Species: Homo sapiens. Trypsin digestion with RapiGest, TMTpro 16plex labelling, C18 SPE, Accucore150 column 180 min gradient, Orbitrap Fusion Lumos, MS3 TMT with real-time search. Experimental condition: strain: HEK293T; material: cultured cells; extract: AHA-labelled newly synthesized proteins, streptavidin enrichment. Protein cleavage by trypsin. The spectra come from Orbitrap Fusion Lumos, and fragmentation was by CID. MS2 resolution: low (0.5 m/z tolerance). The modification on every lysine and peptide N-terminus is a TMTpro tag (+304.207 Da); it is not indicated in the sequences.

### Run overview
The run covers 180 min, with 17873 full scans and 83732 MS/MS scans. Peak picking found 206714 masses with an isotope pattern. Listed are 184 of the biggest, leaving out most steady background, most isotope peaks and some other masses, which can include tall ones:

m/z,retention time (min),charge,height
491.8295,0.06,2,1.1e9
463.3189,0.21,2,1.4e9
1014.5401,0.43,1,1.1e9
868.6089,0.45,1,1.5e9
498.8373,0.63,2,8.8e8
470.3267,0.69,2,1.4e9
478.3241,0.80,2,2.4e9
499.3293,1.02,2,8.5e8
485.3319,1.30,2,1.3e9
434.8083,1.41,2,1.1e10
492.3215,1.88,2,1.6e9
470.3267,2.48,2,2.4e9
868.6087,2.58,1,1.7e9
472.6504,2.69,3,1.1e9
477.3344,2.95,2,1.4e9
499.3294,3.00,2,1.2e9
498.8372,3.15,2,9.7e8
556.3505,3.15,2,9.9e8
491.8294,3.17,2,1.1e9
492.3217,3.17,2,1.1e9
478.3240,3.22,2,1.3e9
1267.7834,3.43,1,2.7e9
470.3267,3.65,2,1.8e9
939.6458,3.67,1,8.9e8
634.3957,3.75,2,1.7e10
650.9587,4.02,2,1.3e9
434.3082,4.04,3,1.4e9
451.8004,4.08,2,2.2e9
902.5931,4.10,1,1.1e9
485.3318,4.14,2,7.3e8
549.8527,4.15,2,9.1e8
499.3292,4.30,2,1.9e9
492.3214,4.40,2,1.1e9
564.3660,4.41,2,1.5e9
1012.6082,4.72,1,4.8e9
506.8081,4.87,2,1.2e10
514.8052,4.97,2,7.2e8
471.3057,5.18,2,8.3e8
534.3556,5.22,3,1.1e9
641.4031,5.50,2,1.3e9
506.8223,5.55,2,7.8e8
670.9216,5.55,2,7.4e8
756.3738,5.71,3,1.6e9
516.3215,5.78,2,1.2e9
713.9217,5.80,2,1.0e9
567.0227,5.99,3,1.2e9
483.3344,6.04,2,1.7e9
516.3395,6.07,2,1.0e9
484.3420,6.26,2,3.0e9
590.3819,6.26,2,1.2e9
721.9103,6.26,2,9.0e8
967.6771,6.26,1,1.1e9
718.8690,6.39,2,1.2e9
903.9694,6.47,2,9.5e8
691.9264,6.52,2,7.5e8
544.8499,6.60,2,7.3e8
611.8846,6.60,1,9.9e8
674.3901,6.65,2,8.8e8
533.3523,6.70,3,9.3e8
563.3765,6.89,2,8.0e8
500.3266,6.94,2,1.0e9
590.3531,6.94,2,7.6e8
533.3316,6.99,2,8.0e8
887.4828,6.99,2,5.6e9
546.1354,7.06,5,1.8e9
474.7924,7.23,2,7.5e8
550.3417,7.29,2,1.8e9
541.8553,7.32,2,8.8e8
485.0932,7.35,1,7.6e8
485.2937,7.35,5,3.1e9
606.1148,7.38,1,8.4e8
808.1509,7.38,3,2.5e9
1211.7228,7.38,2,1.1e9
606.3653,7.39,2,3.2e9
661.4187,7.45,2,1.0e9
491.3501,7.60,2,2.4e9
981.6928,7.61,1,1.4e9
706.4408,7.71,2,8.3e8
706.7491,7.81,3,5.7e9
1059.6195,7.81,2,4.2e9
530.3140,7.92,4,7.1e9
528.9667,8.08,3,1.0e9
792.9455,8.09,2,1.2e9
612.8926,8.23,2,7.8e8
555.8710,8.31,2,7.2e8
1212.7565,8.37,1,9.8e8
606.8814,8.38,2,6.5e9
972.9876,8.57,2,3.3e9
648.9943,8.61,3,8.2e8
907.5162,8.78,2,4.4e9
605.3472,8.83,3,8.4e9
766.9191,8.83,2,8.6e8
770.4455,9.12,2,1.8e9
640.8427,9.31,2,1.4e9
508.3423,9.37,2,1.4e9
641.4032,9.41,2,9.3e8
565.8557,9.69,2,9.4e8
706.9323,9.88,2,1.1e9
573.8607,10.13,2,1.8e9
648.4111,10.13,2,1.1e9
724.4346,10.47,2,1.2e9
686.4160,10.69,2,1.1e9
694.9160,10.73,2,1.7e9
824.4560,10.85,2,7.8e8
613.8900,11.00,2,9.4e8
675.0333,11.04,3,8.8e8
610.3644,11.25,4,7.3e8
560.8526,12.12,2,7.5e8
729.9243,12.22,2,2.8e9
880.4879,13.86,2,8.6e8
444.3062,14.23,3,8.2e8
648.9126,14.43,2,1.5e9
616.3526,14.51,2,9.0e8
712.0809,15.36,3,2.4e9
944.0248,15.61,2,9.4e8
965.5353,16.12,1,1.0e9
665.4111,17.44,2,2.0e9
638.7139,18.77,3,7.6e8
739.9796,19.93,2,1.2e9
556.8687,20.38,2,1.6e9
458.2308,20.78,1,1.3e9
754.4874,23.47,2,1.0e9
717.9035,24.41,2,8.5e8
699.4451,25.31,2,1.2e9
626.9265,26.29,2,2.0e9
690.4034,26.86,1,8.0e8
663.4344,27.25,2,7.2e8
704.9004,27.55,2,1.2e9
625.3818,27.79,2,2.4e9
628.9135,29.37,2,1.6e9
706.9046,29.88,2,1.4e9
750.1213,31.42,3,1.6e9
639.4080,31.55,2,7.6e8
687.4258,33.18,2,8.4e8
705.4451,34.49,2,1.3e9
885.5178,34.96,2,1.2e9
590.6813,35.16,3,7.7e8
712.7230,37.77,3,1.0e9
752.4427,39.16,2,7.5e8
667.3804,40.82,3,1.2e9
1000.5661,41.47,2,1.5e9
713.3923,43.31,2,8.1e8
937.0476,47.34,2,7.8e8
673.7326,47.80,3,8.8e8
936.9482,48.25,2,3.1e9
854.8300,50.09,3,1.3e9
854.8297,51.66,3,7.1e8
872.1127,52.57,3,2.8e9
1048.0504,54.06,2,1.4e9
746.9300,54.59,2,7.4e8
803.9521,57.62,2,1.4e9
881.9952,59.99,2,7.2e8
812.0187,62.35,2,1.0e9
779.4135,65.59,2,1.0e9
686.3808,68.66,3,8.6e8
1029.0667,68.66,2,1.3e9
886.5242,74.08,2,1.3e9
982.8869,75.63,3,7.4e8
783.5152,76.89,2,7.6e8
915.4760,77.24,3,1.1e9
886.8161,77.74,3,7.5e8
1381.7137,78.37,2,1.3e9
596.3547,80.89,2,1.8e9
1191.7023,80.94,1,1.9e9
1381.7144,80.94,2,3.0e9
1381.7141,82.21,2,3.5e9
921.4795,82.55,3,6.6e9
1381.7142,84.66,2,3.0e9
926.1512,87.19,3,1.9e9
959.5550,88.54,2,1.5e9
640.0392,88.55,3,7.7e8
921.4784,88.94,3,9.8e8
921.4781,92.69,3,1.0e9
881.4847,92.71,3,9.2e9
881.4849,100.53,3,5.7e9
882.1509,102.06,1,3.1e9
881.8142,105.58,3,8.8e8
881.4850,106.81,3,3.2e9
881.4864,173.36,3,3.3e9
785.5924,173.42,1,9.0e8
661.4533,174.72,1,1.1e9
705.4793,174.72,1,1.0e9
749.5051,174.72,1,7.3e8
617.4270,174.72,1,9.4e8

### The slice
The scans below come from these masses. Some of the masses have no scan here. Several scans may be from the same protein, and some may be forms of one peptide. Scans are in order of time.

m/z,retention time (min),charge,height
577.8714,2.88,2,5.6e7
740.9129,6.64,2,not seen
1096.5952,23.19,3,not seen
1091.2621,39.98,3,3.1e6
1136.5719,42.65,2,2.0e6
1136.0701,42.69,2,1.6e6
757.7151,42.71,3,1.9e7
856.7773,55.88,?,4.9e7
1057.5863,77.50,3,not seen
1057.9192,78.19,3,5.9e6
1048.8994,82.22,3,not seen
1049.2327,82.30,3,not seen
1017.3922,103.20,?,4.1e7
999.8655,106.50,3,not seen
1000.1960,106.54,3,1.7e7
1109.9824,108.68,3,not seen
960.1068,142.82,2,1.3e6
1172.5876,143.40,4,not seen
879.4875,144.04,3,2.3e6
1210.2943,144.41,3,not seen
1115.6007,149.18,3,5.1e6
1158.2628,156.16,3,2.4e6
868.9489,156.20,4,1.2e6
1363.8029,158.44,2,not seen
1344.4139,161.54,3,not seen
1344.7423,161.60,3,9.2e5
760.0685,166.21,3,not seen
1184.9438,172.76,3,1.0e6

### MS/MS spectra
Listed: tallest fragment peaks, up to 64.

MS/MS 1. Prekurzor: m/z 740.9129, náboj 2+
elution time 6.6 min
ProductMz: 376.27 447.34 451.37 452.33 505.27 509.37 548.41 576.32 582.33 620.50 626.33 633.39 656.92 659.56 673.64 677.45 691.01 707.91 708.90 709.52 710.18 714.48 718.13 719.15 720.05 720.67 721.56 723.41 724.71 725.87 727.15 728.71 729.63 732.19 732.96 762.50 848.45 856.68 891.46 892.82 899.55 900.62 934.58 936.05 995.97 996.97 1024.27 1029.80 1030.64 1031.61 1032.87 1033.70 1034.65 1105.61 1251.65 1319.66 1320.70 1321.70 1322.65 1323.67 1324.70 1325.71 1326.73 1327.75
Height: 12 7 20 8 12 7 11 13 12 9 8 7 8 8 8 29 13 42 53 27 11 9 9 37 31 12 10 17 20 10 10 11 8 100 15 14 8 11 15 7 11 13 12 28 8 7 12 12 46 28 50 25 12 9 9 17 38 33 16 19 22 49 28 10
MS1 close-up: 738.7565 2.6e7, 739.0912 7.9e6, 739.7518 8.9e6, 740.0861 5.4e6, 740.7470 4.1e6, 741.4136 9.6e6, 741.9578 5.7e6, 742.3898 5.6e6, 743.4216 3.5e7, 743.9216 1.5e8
What each peak is: y1 = 451.37, y2 = 582.33, y3 = 719.15, y4 = 848.45, y6 = 1105.61, b1 = 376.27, b2 = 447.34, b3 = 633.39, b4 = 762.50, b5 = 899.55, b6 = 1030.64, prec-H2O 2+ = 732.19, y1 M+1 = 452.33, b6 M+1 = 1031.61
What it could be: {"AAWEHMK": 0.99}

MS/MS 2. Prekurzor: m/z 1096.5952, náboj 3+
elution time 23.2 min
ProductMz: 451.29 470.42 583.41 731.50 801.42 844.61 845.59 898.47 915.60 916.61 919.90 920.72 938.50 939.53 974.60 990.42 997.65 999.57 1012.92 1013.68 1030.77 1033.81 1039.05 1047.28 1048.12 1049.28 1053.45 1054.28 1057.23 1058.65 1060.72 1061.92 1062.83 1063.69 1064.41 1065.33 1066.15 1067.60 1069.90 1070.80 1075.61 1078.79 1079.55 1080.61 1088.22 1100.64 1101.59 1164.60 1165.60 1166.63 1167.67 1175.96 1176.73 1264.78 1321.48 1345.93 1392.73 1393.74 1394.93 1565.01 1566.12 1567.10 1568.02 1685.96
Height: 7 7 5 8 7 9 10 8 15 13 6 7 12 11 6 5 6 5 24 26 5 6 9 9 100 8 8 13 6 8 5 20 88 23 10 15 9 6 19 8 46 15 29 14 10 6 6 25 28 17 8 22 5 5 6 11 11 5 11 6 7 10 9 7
What each peak is: y1 = 451.29, y5 = 938.50, y6 = 1067.60, y7 = 1164.60, y9 = 1392.73, y14 2+ = 974.60, b5 = 898.47, b6 = 997.65, b14 2+ = 919.90, b16 2+ = 1012.92, b17 2+ = 1061.92, y9 M+1 = 1393.74
What it could be: {"VLRPQVTAVAQQNQGEVPEPQDM[Oxidation]K with an M+1 precursor": 0.35, "VLRPQVTAVAQQN[Deamidated]QGEVPEPQDM[Oxidation]K": 0.15, "VLRPQVTAVAQ[Deamidated]QNQGEVPEPQDM[Oxidation]K": 0.10, "VLRPQVTAVAQQNQ[Deamidated]GEVPEPQDM[Oxidation]K": 0.10}

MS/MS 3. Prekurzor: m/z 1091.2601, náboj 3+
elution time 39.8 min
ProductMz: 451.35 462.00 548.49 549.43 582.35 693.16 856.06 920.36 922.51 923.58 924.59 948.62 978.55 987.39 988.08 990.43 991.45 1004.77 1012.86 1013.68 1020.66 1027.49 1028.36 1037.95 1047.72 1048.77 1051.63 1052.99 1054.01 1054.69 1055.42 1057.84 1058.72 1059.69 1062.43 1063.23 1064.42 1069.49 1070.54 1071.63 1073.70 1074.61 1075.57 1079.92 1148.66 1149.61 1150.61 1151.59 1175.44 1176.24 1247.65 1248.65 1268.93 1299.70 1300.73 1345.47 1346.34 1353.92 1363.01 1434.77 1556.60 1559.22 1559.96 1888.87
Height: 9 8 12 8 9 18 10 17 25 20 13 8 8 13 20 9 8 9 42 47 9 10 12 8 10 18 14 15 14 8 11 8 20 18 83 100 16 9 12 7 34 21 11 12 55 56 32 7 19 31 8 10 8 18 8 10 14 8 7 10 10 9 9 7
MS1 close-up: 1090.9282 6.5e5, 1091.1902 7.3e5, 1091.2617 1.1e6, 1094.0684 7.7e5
What each peak is: y1 = 451.35, y2 = 582.35, y5 = 922.51, y5 2+ = 462.00, y6 = 1051.63, y7 = 1148.66, y8 = 1247.65, y23 2+ = 1434.77, b9 = 1268.93, b13 2+ = 856.06, b14 2+ = 920.36, b15 2+ = 948.62, b16 2+ = 1012.86, b17 2+ = 1062.43
What it could be: {"VLRPQVTAVAQQN[Deamidated]QGEVPEPQDMK": 0.35, "VLRPQVTAVAQ[Deamidated]QNQGEVPEPQDMK": 0.25, "VLRPQVTAVAQQ[Deamidated]NQGEVPEPQDMK": 0.25}

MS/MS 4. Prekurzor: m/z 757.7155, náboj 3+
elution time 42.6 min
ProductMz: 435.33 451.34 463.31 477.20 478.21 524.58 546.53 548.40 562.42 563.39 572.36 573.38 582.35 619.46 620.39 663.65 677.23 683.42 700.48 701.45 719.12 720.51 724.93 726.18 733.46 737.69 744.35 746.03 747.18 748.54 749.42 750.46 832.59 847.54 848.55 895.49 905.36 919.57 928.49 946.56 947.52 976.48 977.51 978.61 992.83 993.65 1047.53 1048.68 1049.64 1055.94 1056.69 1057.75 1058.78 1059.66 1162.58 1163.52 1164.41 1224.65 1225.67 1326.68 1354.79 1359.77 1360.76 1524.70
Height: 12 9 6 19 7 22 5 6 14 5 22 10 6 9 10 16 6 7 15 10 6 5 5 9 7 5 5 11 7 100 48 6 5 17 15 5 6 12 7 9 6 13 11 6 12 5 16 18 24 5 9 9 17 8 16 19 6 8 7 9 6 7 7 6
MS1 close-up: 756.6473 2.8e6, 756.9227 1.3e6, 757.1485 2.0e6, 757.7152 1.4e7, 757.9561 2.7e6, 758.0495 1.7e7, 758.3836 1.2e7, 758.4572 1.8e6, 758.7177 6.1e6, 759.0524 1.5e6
What each peak is: y3 = 435.33, y4 = 572.36, y5 = 700.48, y6 = 847.54, y7 = 976.48, y8 = 1047.53, y8 2+ = 524.58, y9 = 1162.58, y10 2+ = 663.65, b2 = 463.31, b3 = 562.42, b4 = 619.46, b5 = 748.54, b7 = 946.56, b9 = 1224.65, b15 2+ = 992.83, y5-NH3 = 683.42, b7-H2O = 928.49, b8-H2O 2+ = 546.53, a5 = 720.51, b3 M+1 = 563.39, y4 M+1 = 573.38, b5 M+1 = 749.42, b7 M+1 = 947.52, b9 M+1 = 1225.67
What it could be: {"GTVGEPTYDAEFQHFLR": 0.99}

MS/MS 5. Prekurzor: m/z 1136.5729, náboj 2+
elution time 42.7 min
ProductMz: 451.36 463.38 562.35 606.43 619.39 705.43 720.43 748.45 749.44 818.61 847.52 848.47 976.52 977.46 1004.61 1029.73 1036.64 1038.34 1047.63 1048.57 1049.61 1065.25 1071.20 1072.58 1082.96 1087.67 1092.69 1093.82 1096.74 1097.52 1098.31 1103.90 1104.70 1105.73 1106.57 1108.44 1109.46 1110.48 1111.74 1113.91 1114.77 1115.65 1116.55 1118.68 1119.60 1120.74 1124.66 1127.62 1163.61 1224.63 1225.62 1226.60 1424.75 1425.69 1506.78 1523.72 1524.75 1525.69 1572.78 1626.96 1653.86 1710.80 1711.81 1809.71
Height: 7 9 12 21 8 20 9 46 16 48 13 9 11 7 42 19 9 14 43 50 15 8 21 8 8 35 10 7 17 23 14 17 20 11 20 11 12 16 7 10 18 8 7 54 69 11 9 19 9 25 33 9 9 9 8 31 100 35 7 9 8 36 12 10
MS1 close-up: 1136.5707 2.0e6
Compared with scan 4, this peptide measures about 1.01 Da heavier. Recurring here: that scan's b2, b3, b4, b5 and b9.
What each peak is: y6 = 848.47, y8 = 1048.57, y9 = 1163.61, y12 = 1524.75, y13 = 1653.86, y14 = 1710.80, b2 = 463.38, b3 = 562.35, b4 = 619.39, b5 = 748.45, b8 = 1109.46, b9 = 1224.63, b11 = 1424.75, y11-H2O 2+ = 705.43, y12-H2O = 1506.78, y13-H2O 2+ = 818.61, a5 = 720.43, prec-H2O 2+ = 1127.62, b5 M+1 = 749.44, y8 M+1 = 1049.61, b11 M+1 = 1425.69, y12 M+1 = 1525.69, y14 M+1 = 1711.81
What it could be: {"GTVGEPTYDAEFQ[Deamidated]HFLR": 0.65, "GTVGEPTYDAEFQHFLR with an M+1 precursor": 0.25}

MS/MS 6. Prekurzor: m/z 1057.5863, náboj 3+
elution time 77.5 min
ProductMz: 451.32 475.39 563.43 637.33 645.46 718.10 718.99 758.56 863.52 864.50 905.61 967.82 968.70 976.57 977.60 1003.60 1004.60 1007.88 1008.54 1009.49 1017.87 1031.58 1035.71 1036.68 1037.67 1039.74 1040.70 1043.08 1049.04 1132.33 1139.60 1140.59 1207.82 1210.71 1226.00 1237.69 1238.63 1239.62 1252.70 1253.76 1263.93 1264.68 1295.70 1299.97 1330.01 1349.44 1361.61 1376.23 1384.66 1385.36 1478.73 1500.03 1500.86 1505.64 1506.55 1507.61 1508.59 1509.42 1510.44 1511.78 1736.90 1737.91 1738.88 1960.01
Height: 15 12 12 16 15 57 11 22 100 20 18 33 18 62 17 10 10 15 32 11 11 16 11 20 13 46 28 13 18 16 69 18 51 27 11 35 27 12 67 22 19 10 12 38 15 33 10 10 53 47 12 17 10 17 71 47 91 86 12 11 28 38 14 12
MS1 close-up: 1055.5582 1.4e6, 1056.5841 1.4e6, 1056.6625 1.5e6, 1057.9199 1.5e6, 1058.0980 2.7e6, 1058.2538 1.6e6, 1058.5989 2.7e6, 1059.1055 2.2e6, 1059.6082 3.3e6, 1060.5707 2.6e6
What each peak is: y3 = 451.32, y9 = 1035.71, y11 = 1237.69, y16 = 1736.90, y23 2+ = 1263.93, y26 2+ = 1384.66, b2 = 475.39, b4 = 645.46, b5 = 758.56, b8 2+ = 563.43, b11 2+ = 718.10, b16 2+ = 967.82, b21 2+ = 1226.00, y11 M+1 = 1238.63
What it could be: {"VAVAIPNRPPDAVLTDTTSLNQAALYR": 0.90}

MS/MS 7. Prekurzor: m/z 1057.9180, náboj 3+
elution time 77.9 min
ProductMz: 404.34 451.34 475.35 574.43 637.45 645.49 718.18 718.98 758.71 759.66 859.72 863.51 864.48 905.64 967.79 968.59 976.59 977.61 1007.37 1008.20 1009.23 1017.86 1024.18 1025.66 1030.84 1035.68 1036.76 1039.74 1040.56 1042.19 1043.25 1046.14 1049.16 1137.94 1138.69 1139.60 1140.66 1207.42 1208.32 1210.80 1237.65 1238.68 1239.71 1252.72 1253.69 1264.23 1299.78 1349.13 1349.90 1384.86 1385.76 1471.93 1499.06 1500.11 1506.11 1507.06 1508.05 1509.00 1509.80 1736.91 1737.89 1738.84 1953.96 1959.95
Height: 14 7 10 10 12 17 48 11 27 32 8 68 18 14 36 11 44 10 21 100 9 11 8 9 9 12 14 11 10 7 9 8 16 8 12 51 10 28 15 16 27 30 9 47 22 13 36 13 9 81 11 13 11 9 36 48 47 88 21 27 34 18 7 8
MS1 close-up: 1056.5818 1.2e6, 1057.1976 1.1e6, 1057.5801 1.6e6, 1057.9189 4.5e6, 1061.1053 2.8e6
Compared with scan 6, this peptide measures about 1.00 Da heavier. Recurring here: that scan's b2, b4, b5, b11 2+, b16 2+, y3, y23 2+ and y26 2+.
What each peak is: y3 = 451.34, y9 = 1036.76, y11 = 1238.68, y16 = 1737.89, y19 2+ = 1024.18, y23 2+ = 1264.23, y24 2+ = 1299.78, y25 2+ = 1349.13, y26 2+ = 1384.86, b1 = 404.34, b2 = 475.35, b3 = 574.43, b4 = 645.49, b5 = 758.71, b11 2+ = 718.18, b12 = 1506.11, b14 2+ = 859.72, b16 2+ = 967.79, y11 M+1 = 1239.71, y16 M+1 = 1738.84
What it could be: {"VAVAIPNRPPDAVLTDTTSLNQ[Deamidated]AALYR": 0.50, "VAVAIPNRPPDAVLTDTTSLN[Deamidated]QAALYR": 0.25, "VAVAIPN[Deamidated]RPPDAVLTDTTSLNQAALYR": 0.10}

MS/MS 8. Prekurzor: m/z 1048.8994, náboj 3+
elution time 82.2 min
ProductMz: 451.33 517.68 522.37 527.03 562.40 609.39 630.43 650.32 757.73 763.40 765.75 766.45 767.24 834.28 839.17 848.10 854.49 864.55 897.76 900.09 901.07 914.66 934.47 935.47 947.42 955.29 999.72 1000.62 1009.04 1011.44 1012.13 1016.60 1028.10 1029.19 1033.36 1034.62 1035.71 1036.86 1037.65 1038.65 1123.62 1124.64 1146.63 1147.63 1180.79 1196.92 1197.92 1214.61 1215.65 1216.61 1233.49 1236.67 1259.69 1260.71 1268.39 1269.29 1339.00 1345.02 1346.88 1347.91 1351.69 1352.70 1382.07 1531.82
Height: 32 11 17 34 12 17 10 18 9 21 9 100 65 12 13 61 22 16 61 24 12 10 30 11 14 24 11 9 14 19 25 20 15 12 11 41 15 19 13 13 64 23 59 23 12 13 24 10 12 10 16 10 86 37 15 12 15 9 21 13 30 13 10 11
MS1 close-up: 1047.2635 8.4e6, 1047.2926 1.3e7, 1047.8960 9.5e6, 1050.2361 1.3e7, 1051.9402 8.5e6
What each peak is: y1 = 451.33, y2 = 522.37, y3 = 609.39, y6 = 854.49, y8 2+ = 527.03, y9 = 1123.62, y9 2+ = 562.40, y10 = 1236.67, y11 = 1351.69, y15 2+ = 900.09, b6 = 934.47, b8 = 1146.63, b9 = 1259.69, b10 = 1346.88, b12 = 1531.82, b12 2+ = 766.45, b13 2+ = 848.10, b14 2+ = 897.76, b16 2+ = 1011.44, b13-H2O 2+ = 839.17, b20-H2O 2+ = 1180.79, b6 M+1 = 935.47, y9 M+1 = 1124.64, b8 M+1 = 1147.63, b9 M+1 = 1260.71, y11 M+1 = 1352.70
What it could be: {"VQETGDIVISNAYVDLAPTSGTSAK": 0.99}

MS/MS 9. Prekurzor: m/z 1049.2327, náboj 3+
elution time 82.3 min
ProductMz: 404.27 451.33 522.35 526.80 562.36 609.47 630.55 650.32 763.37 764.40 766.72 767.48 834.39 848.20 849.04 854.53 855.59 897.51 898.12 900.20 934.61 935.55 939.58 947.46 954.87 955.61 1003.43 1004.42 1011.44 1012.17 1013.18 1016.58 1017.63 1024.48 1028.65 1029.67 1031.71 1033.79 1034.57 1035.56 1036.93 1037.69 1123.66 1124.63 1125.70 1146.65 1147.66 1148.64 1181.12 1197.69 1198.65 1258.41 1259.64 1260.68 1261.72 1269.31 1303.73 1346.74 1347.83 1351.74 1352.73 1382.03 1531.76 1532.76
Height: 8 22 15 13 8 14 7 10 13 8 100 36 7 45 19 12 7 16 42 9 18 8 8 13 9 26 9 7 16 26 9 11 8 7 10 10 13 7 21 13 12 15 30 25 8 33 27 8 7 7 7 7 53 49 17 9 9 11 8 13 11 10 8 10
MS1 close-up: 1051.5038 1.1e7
What each peak is: y1 = 451.33, y2 = 522.35, y3 = 609.47, y5 = 767.48, y6 = 854.53, y7 = 955.61, y8 2+ = 526.80, y9 = 1123.66, y9 2+ = 562.36, y11 = 1351.74, y15 2+ = 900.20, b1 = 404.27, b8 = 1146.65, b9 2+ = 630.55, b10 = 1346.74, b12 = 1531.76, b12 2+ = 766.72, b13 2+ = 848.20, b14 2+ = 897.51, b16 2+ = 1011.44, y8-H2O = 1034.57, b7-H2O = 1029.67, b6 or y16-H2O 2+ = 934.61, b9 or b22-H2O 2+ = 1259.64, y6 M+1 = 855.59, y9 M+1 = 1124.63, b8 M+1 = 1147.66, y11 M+1 = 1352.73, b12 M+1 = 1532.76
What it could be: {"VQETGDIVISNAYVDLAPTSGTSAK with an M+1 precursor": 0.65, "VQ[Deamidated]ETGDIVISNAYVDLAPTSGTSAK": 0.15}

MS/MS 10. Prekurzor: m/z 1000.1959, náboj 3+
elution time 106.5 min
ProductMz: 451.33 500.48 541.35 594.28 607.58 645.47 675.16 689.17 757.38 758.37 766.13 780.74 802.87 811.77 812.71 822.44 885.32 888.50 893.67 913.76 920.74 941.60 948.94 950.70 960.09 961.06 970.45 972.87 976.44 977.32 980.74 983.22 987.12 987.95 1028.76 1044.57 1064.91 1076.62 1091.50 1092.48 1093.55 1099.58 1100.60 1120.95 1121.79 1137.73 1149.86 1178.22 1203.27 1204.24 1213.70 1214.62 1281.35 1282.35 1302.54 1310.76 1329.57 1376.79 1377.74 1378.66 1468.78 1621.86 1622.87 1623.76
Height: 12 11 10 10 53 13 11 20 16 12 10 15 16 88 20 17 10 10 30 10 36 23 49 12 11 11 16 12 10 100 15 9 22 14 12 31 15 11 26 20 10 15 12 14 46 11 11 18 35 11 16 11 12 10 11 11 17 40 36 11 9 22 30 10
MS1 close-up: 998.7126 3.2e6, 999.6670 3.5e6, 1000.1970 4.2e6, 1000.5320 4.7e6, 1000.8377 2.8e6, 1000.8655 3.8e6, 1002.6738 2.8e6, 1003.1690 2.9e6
What each peak is: y5 = 594.28, y6 = 757.38, y9 = 1099.58, y15 = 1621.86, y15 2+ = 811.77, y17 2+ = 950.70, b2 = 541.35, b6 2+ = 500.48, b8 = 1213.70, b8 2+ = 607.58, b9 = 1376.79, b9 2+ = 689.17, b11 2+ = 766.13, b14 2+ = 893.67, b17 2+ = 1064.91, y9 M+1 = 1100.60, b8 M+1 = 1214.62, b9 M+1 = 1377.74
What it could be: {"HVPVVYVDYPGPASLTQIYGTFNR with an M+1 precursor": 0.60, "HVPVVYVDYPGPASLTQ[Deamidated]IYGTFNR": 0.05}

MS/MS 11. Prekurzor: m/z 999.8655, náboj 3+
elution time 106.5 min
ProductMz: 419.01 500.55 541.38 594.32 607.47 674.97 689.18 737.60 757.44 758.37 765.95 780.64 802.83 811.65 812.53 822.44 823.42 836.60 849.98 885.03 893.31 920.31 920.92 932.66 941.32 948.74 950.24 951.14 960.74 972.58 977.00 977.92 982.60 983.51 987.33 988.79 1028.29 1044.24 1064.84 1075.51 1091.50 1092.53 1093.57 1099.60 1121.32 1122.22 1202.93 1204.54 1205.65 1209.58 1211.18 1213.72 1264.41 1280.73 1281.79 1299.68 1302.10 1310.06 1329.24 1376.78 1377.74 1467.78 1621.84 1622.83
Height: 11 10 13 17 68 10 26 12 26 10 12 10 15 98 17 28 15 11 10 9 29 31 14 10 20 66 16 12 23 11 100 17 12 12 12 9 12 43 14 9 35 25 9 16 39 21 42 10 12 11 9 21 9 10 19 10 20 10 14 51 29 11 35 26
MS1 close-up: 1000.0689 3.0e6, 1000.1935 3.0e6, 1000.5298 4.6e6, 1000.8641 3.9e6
What each peak is: y5 = 594.32, y6 = 757.44, y9 = 1099.60, y11 = 1299.68, y13 = 1467.78, y15 = 1621.84, y15 2+ = 811.65, b2 = 541.38, b5 = 836.60, b5 2+ = 419.01, b6 2+ = 500.55, b8 = 1213.72, b8 2+ = 607.47, b9 = 1376.78, b9 2+ = 689.18, b11 2+ = 765.95, b13 2+ = 849.98, b15 2+ = 950.24, b17 2+ = 1064.84, b18 2+ = 1121.32, b19 2+ = 1202.93, b21 2+ = 1281.79, b10 2+ or b4 = 737.60, y16 2+ or b14 2+ = 893.31, y6 M+1 = 758.37, b9 M+1 = 1377.74, y15 M+1 = 1622.83
What it could be: {"HVPVVYVDYPGPASLTQIYGTFNR": 0.99}

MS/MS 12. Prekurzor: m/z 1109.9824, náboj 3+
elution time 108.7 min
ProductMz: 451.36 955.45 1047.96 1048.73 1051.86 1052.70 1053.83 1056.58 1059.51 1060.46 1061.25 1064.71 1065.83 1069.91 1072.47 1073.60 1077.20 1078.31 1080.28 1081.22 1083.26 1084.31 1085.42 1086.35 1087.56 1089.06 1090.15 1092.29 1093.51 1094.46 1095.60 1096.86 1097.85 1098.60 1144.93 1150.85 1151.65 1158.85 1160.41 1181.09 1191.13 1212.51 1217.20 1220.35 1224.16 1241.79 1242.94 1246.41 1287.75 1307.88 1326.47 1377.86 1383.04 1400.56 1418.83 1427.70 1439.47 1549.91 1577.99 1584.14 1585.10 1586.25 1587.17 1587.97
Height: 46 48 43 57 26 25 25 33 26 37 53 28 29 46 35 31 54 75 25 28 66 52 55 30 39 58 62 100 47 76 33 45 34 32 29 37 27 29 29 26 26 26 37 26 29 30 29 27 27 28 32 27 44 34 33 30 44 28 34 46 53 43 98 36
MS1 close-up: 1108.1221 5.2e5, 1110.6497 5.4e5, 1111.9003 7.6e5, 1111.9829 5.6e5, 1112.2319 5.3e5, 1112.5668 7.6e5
What each peak is: y1 = 451.36, y7 = 1064.71, y11 = 1418.83, b9 = 1241.79, b16 2+ = 955.45, b18 2+ = 1047.96, b24 2+ = 1326.47, b25 2+ = 1383.04, b26 2+ = 1439.47, b9 M+1 = 1242.94
What it could be: {"EVANAVVR[Deamidated]PLGQVLGTPSVAGSENLLK": 0.20, "EVAN[Deamidated]AVVRPLGQVLGTPSVAGSENLLK": 0.10}

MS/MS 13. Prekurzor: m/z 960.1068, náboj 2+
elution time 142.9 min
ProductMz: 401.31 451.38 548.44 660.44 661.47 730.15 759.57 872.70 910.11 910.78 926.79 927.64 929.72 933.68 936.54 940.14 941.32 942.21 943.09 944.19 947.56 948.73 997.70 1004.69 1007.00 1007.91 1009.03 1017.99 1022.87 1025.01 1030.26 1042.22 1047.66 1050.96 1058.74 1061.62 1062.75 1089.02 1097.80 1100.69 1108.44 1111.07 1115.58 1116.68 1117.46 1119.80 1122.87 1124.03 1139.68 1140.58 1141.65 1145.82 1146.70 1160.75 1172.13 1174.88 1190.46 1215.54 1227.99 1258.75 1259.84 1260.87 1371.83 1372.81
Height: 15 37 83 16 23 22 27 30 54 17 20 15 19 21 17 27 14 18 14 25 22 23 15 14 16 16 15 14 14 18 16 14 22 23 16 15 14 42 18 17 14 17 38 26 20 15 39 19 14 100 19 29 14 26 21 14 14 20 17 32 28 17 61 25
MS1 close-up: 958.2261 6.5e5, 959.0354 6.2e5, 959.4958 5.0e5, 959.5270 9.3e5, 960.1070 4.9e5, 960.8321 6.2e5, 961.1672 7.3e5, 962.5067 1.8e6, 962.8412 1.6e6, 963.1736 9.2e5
What each peak is: y1 = 451.38, y2 = 548.44, y3 = 661.47, y7 = 1047.66, y8 = 1160.75, y9 = 1259.84, b3 = 660.44, b4 = 759.57, b5 = 872.70, b8 = 1145.82, b9 = 1258.75, b10 = 1371.83, b8 M+1 = 1146.70, y9 M+1 = 1260.87, b10 M+1 = 1372.81
What it could be: {"LLEVLSGEILPK": 0.99}

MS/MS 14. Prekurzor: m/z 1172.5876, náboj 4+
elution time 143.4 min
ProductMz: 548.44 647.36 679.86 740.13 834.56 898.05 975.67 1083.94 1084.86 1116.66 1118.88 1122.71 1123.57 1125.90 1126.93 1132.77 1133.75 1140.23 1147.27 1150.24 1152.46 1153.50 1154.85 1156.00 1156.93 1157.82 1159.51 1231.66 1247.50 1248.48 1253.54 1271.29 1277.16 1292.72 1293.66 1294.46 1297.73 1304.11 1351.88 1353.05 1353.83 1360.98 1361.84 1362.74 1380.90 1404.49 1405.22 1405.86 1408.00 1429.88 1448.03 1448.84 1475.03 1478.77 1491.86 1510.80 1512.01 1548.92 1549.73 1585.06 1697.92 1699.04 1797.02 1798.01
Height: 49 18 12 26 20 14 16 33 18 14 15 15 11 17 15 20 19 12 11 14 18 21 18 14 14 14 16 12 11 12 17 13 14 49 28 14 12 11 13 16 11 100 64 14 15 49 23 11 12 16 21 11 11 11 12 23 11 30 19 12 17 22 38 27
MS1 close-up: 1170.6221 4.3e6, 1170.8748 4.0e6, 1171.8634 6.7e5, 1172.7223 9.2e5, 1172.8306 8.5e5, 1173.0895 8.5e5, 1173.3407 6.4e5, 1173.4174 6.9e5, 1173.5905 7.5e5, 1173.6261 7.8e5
What each peak is: y19 2+ = 1083.94, y22 2+ = 1247.50, y24 2+ = 1360.98, y25 2+ = 1404.49, y28 2+ = 1548.92, b7 = 1122.71, b9 = 1292.72, b10 = 1478.77, b25 2+ = 1585.06, y26 2+ or b23 2+ = 1448.03, b7 M+1 = 1123.57, b9 M+1 = 1293.66
What it could be: {"VQADEQFGIWLDSSSPEQTVPYLWSEETPATPIGQAIHR": 0.90}

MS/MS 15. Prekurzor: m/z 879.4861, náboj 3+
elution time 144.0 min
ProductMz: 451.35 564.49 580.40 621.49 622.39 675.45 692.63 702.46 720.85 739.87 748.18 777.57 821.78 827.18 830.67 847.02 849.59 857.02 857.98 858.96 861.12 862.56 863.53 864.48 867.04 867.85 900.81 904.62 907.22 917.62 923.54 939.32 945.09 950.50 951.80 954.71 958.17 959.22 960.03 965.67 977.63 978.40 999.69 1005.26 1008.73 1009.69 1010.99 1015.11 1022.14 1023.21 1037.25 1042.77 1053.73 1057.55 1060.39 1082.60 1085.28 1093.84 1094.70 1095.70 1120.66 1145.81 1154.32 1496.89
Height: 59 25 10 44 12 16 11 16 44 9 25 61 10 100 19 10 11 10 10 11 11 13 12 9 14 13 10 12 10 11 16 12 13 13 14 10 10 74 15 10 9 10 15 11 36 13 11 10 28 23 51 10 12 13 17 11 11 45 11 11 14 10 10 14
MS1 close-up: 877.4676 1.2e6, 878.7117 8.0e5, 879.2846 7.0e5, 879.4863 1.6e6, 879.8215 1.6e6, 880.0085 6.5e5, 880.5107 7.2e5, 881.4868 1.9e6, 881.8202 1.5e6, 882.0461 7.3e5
What each peak is: y1 = 451.35, y2 = 564.49, y3 = 621.49, y5 = 849.59, y6 = 977.63, b3 = 675.45, b11 2+ = 830.67, b13 2+ = 959.22, b14 2+ = 1008.73, b15 2+ = 1037.25, b16 2+ = 1093.84, b10-H2O 2+ = 748.18, b14-H2O 2+ = 999.69, y3 M+1 = 622.39
What it could be: {"QLEPEFYTSLFQEVGLK": 0.90}

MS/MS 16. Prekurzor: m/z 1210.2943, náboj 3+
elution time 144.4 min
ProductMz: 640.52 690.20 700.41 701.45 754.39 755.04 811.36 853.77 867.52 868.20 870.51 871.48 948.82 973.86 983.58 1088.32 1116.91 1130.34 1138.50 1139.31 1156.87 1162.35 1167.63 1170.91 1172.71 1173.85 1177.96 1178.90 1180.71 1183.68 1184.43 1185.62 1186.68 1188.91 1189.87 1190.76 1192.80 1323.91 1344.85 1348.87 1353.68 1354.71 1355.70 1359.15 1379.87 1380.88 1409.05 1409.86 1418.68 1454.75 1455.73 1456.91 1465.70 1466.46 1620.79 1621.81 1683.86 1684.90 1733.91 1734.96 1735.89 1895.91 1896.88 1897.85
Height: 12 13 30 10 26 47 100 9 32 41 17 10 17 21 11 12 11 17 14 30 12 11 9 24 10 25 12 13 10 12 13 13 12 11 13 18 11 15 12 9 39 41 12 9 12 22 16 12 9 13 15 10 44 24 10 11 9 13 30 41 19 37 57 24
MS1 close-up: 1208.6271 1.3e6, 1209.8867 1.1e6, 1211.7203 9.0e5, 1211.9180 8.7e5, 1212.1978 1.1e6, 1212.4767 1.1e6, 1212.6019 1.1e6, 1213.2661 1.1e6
What each peak is: y6 = 700.41, y8 = 870.51, y9 = 983.58, y12 = 1353.68, y13 = 1454.75, y15 = 1683.86, y17 = 1895.91, y17 2+ = 948.82, y25 2+ = 1455.73, b7 2+ = 640.52, b9 2+ = 754.39, b10 = 1620.79, b10 2+ = 811.36, b11 = 1733.91, b11 2+ = 867.52, b15 2+ = 1088.32, b16 2+ = 1138.50, b21 2+ = 1409.05, b22 2+ = 1465.70, b19 2+ or y23-H2O 2+ = 1323.91, y6 M+1 = 701.45, y8 M+1 = 871.48, y12 M+1 = 1354.71, b10 M+1 = 1621.81
What it could be: {"REEFVQWVELLPDTQTPSWLGLPNNAER": 0.99}

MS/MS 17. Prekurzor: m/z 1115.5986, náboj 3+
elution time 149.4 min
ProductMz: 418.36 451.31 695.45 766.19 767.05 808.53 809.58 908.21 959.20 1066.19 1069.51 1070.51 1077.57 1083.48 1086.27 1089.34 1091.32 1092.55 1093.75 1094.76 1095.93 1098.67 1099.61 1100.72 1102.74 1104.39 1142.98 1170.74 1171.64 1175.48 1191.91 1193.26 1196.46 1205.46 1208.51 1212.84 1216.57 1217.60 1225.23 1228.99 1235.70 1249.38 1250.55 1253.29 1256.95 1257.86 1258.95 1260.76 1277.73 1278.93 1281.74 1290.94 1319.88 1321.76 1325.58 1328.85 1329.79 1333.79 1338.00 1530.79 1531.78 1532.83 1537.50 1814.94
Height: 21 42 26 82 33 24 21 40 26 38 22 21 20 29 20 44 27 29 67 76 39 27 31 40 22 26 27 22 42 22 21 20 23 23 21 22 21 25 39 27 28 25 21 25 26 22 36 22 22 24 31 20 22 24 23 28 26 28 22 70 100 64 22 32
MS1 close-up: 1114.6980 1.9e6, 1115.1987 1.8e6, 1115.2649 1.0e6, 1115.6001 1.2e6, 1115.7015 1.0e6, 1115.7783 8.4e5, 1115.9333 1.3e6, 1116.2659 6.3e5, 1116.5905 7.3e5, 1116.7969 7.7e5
What each peak is: none
What it could be: none found

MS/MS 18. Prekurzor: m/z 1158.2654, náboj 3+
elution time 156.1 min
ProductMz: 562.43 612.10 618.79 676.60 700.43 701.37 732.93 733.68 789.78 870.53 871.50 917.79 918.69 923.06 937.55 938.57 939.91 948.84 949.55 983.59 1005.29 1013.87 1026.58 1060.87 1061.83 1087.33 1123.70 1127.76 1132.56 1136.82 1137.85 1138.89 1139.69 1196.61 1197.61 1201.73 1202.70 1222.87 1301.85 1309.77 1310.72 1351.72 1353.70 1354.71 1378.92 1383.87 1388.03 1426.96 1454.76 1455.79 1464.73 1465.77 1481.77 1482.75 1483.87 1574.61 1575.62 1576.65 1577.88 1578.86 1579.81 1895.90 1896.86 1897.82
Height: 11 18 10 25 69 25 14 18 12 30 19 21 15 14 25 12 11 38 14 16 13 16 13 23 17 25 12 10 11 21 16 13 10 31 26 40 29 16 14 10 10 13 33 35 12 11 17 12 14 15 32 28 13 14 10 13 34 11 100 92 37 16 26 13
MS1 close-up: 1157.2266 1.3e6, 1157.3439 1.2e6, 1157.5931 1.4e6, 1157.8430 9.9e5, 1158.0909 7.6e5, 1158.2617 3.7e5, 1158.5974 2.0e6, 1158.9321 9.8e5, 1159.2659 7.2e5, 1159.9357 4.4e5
Relative to scan 16, this peptide measures about 156.09 Da lighter. The peaks in common include scan 16's y6, y8, y9, y12, y13, y17, y17 2+ and y25 2+. Moved by the same mass, divided by the ion's charge: that scan's b10 to 1464.73 (b9 here), b11 to 1577.88 (b10 here), b16 2+ to 1060.87 (b15 2+ here).
What each peak is: y6 = 700.43, y8 = 870.53, y9 = 983.59, y12 = 1353.70, y13 = 1454.76, y17 = 1895.90, y17 2+ = 948.84, y18 2+ = 1005.29, y25 2+ = 1455.79, b5 = 937.55, b6 = 1123.70, b8 = 1351.72, b9 = 1464.73, b10 = 1577.88, b15 2+ = 1060.87, b22-H2O 2+ = 1426.96, y6 M+1 = 701.37, y8 M+1 = 871.50, b5 M+1 = 938.57, y12 M+1 = 1354.71, b9 M+1 = 1465.77, b10 M+1 = 1578.86
What it could be: {"EEFVQWVELLPDTQTPSWLGLPNNAER": 0.90}

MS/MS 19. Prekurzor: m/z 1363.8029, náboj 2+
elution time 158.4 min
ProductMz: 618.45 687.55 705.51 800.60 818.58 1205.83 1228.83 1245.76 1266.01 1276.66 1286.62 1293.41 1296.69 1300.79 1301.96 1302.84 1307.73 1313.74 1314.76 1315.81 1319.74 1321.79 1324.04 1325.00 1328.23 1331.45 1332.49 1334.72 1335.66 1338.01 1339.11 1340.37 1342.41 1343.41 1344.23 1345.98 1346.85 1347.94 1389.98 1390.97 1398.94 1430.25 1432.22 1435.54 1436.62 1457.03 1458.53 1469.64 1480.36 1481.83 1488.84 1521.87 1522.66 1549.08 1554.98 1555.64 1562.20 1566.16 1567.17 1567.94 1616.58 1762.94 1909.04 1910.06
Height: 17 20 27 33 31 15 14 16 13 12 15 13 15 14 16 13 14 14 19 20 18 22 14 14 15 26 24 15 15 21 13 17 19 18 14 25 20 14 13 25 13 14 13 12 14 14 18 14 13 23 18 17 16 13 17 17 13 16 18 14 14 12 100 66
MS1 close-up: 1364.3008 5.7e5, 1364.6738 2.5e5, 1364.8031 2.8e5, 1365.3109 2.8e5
What each peak is: y8 = 1205.83, y10 = 1481.83, y14 = 1909.04, b3 = 618.45, b4 = 705.51, b5 = 818.58, b9 = 1245.76, b11 = 1521.87, b13 = 1762.94, y9-H2O = 1300.79, b4-H2O = 687.55, b5-H2O = 800.60, y14 M+1 = 1910.06
What it could be: {"SLLSIPNTDYIQLLSEIAK": 0.85}

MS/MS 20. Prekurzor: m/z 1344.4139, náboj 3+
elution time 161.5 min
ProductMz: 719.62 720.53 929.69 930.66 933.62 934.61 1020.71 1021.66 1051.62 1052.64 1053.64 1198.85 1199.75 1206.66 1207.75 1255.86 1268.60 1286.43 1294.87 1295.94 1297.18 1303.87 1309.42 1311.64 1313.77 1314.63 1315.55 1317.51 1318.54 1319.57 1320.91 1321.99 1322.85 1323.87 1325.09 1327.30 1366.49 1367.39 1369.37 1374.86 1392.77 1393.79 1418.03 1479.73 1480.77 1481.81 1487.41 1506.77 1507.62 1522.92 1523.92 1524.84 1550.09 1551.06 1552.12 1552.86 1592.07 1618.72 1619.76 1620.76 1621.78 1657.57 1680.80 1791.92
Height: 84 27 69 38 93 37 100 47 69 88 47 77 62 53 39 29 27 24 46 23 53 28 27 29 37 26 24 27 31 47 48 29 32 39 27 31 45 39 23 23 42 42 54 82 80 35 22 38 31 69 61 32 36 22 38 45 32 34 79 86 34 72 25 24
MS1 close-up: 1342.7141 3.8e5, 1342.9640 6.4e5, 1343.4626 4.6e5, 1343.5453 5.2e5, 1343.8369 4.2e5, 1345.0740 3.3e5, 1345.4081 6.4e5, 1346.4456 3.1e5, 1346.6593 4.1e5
What each peak is: y5 = 933.62, y6 = 1020.71, y9 = 1392.77, y10 = 1479.73, y25 2+ = 1552.12, b4 = 719.62, b6 = 929.69, b9 = 1198.85, b12 = 1522.92, b25 2+ = 1506.77, b26 2+ = 1550.09, y9-H2O = 1374.86, y7 or y18 2+ = 1206.66, y20 2+ or b22-H2O 2+ = 1311.64, b4 M+1 = 720.53, b6 M+1 = 930.66, y5 M+1 = 934.61, y6 M+1 = 1021.66, b9 M+1 = 1199.75, y9 M+1 = 1393.79, y10 M+1 = 1480.77, b12 M+1 = 1523.92
What it could be: {"ITTVPLPTAPNIPIIDYEVSISGEWSPWQAK": 0.90}

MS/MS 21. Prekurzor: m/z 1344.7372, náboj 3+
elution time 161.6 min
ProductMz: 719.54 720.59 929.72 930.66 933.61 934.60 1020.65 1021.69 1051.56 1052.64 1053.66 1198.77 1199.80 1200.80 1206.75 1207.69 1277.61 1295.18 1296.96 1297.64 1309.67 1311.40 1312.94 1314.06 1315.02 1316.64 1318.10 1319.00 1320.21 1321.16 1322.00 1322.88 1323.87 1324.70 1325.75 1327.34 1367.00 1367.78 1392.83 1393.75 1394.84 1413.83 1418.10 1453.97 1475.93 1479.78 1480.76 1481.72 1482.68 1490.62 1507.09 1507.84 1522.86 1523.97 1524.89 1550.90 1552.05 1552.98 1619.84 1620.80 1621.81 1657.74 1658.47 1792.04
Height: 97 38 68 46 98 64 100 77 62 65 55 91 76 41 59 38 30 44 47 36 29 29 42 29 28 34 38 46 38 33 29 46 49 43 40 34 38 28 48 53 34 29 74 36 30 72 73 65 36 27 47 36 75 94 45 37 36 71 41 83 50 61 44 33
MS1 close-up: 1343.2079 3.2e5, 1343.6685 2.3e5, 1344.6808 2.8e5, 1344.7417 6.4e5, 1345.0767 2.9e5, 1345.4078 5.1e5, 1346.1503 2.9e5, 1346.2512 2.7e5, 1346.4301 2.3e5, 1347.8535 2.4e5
Compared with scan 20, this peptide measures about 0.97 Da heavier. Shared peaks include scan 20's b4, b6, b9, b25 2+, y5, y6, y9 and y10.
What each peak is: y5 = 933.61, y6 = 1020.65, y7 = 1206.75, y9 = 1392.83, y10 = 1479.78, y22 2+ = 1418.10, y27 2+ = 1657.74, b4 = 719.54, b6 = 929.72, b9 = 1198.77, b12 = 1523.97, b21 2+ = 1277.61, b24 2+ = 1413.83, b25 2+ = 1507.09, b4 M+1 = 720.59, b6 M+1 = 930.66, y5 M+1 = 934.60, y6 M+1 = 1021.69, b9 M+1 = 1199.80, y7 M+1 = 1207.69, y9 M+1 = 1393.75, y10 M+1 = 1480.76, b12 M+1 = 1524.89
What it could be: {"ITTVPLPTAPN[Deamidated]IPIIDYEVSISGEWSPWQAK": 0.55, "ITTVPLPTAPNIPIIDYEVSISGEWSPWQAK with an M+1 precursor": 0.20}

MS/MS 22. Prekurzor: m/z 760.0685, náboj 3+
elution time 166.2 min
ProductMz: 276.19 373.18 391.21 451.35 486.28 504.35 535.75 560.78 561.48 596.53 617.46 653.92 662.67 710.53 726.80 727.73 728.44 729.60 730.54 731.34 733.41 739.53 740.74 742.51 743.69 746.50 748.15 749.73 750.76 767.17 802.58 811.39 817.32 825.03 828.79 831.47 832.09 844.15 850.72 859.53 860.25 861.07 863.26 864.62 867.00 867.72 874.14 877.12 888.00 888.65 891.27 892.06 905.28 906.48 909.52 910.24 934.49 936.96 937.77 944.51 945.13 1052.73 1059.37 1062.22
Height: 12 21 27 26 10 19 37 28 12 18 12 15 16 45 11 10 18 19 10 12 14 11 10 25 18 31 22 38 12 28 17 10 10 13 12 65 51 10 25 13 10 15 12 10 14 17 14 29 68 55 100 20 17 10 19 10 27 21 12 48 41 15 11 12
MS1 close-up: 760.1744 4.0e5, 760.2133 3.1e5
What each peak is: y2 = 276.19, y3 = 391.21, y4 = 504.35, y5 = 617.46, y6 = 746.50, y7 = 859.53, b6 = 934.49, b8 2+ = 596.53, b9 2+ = 653.92, b10 2+ = 710.53, b11 2+ = 767.17, b12 2+ = 831.47, b13 2+ = 888.00, b14 2+ = 944.51, b16 2+ = 1052.73, y3-H2O = 373.18, y6-H2O = 728.44
What it could be: {"DSLNEAWADLLELLDTR": 0.99}

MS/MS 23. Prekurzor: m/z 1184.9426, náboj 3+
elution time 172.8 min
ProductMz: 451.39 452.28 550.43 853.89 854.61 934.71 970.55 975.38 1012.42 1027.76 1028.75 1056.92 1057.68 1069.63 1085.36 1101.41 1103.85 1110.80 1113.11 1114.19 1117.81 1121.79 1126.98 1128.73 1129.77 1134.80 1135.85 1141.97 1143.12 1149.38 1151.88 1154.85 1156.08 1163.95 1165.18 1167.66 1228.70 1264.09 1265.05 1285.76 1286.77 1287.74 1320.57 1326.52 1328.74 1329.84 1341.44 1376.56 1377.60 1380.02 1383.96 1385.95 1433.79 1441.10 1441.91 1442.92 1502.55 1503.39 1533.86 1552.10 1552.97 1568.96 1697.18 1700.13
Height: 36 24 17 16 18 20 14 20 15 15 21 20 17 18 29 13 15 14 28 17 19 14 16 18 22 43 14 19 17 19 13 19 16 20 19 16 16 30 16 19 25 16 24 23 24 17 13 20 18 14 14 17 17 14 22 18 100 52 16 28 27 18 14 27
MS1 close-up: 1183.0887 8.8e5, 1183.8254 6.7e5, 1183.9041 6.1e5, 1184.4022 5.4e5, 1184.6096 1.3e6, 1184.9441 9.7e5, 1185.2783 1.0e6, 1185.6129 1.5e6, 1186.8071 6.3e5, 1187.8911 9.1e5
What each peak is: y1 = 451.39, y2 = 550.43, y5 = 970.55, y6 = 1069.63, y8 = 1285.76, y21 2+ = 1326.52
What it could be: {"MPDGPVALEESYSAVM[Oxidation]GIVSEVEQYVK with an M+1 precursor": 0.45}

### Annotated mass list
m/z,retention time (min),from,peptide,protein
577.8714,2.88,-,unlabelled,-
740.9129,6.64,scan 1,AAWEHMK,HSD17B4
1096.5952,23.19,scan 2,VLRPQVTAVAQQNQGEVPEPQDM[Oxidation]K with an M+1 precursor (only a guess),"DYNC1H1, if the peptide is right"
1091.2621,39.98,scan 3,VLRPQVTAVAQQN[Deamidated]QGEVPEPQDMK (site uncertain),DYNC1H1
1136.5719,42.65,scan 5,GTVGEPTYDAEFQ[Deamidated]HFLR (uncertain),DYNC1H1
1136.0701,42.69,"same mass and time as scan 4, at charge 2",GTVGEPTYDAEFQHFLR,DYNC1H1
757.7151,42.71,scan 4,GTVGEPTYDAEFQHFLR,DYNC1H1
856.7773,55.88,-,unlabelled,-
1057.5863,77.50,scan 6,VAVAIPNRPPDAVLTDTTSLNQAALYR,HSD17B4
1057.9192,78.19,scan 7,VAVAIPNRPPDAVLTDTTSLNQ[Deamidated]AALYR (site uncertain),HSD17B4
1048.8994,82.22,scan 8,VQETGDIVISNAYVDLAPTSGTSAK,HSD17B4
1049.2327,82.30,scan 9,VQETGDIVISNAYVDLAPTSGTSAK with an M+1 precursor (uncertain),"HSD17B4, if the peptide is right"
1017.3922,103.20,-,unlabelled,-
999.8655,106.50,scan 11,HVPVVYVDYPGPASLTQIYGTFNR,DYNC1H1
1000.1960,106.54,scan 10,HVPVVYVDYPGPASLTQIYGTFNR with an M+1 precursor (uncertain),"DYNC1H1, if the peptide is right"
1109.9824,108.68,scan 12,EVANAVVR[Deamidated]PLGQVLGTPSVAGSENLLK (only a guess),"RALGAPB, if the peptide is right"
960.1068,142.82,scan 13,LLEVLSGEILPK,SPTBN2
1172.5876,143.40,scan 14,VQADEQFGIWLDSSSPEQTVPYLWSEETPATPIGQAIHR,DYNC1H1
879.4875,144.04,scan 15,QLEPEFYTSLFQEVGLK,RALGAPB
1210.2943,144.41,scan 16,REEFVQWVELLPDTQTPSWLGLPNNAER,DYNC1H1
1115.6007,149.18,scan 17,unlabelled,-
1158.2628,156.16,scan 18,EEFVQWVELLPDTQTPSWLGLPNNAER,DYNC1H1
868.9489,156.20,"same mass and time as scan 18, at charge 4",EEFVQWVELLPDTQTPSWLGLPNNAER,DYNC1H1
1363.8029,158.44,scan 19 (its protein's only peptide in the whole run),SLLSIPNTDYIQLLSEIAK,PRKRA (rests on one peptide)
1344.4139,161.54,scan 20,ITTVPLPTAPNIPIIDYEVSISGEWSPWQAK,DYNC1H1
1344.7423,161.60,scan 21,ITTVPLPTAPN[Deamidated]IPIIDYEVSISGEWSPWQAK (uncertain),"DYNC1H1, if the peptide is right"
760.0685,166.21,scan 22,DSLNEAWADLLELLDTR,SPTBN2
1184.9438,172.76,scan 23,MPDGPVALEESYSAVM[Oxidation]GIVSEVEQYVK with an M+1 precursor (only a guess),"DYNC1H1, if the peptide is right"

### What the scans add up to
- Scans 1, 6, 7 and 8: 3 peptides of Peroxisomal multifunctional enzyme type 2 (HSD17B4, P51659). These scans cover residues 133-139, 480-506 and 590-614 of its 736 residues. Scan 9 may belong here too.
- Scans 3, 4, 5, 11, 14, 16, 18 and 20: 7 peptides of Cytoplasmic dynein 1 heavy chain 1 (DYNC1H1, Q14204). These scans cover residues 483-506, 2521-2551, 2730-2753, 3894-3910, 3951-3989 and 4302-4329 of its 4646 residues. Scans 2, 10, 21 and 23 may belong here too.
- Scans 13 and 22: 2 peptides of Spectrin beta chain, non-erythrocytic 2 (SPTBN2, O15020). These scans cover residues 94-105 and 1777-1793 of its 2390 residues.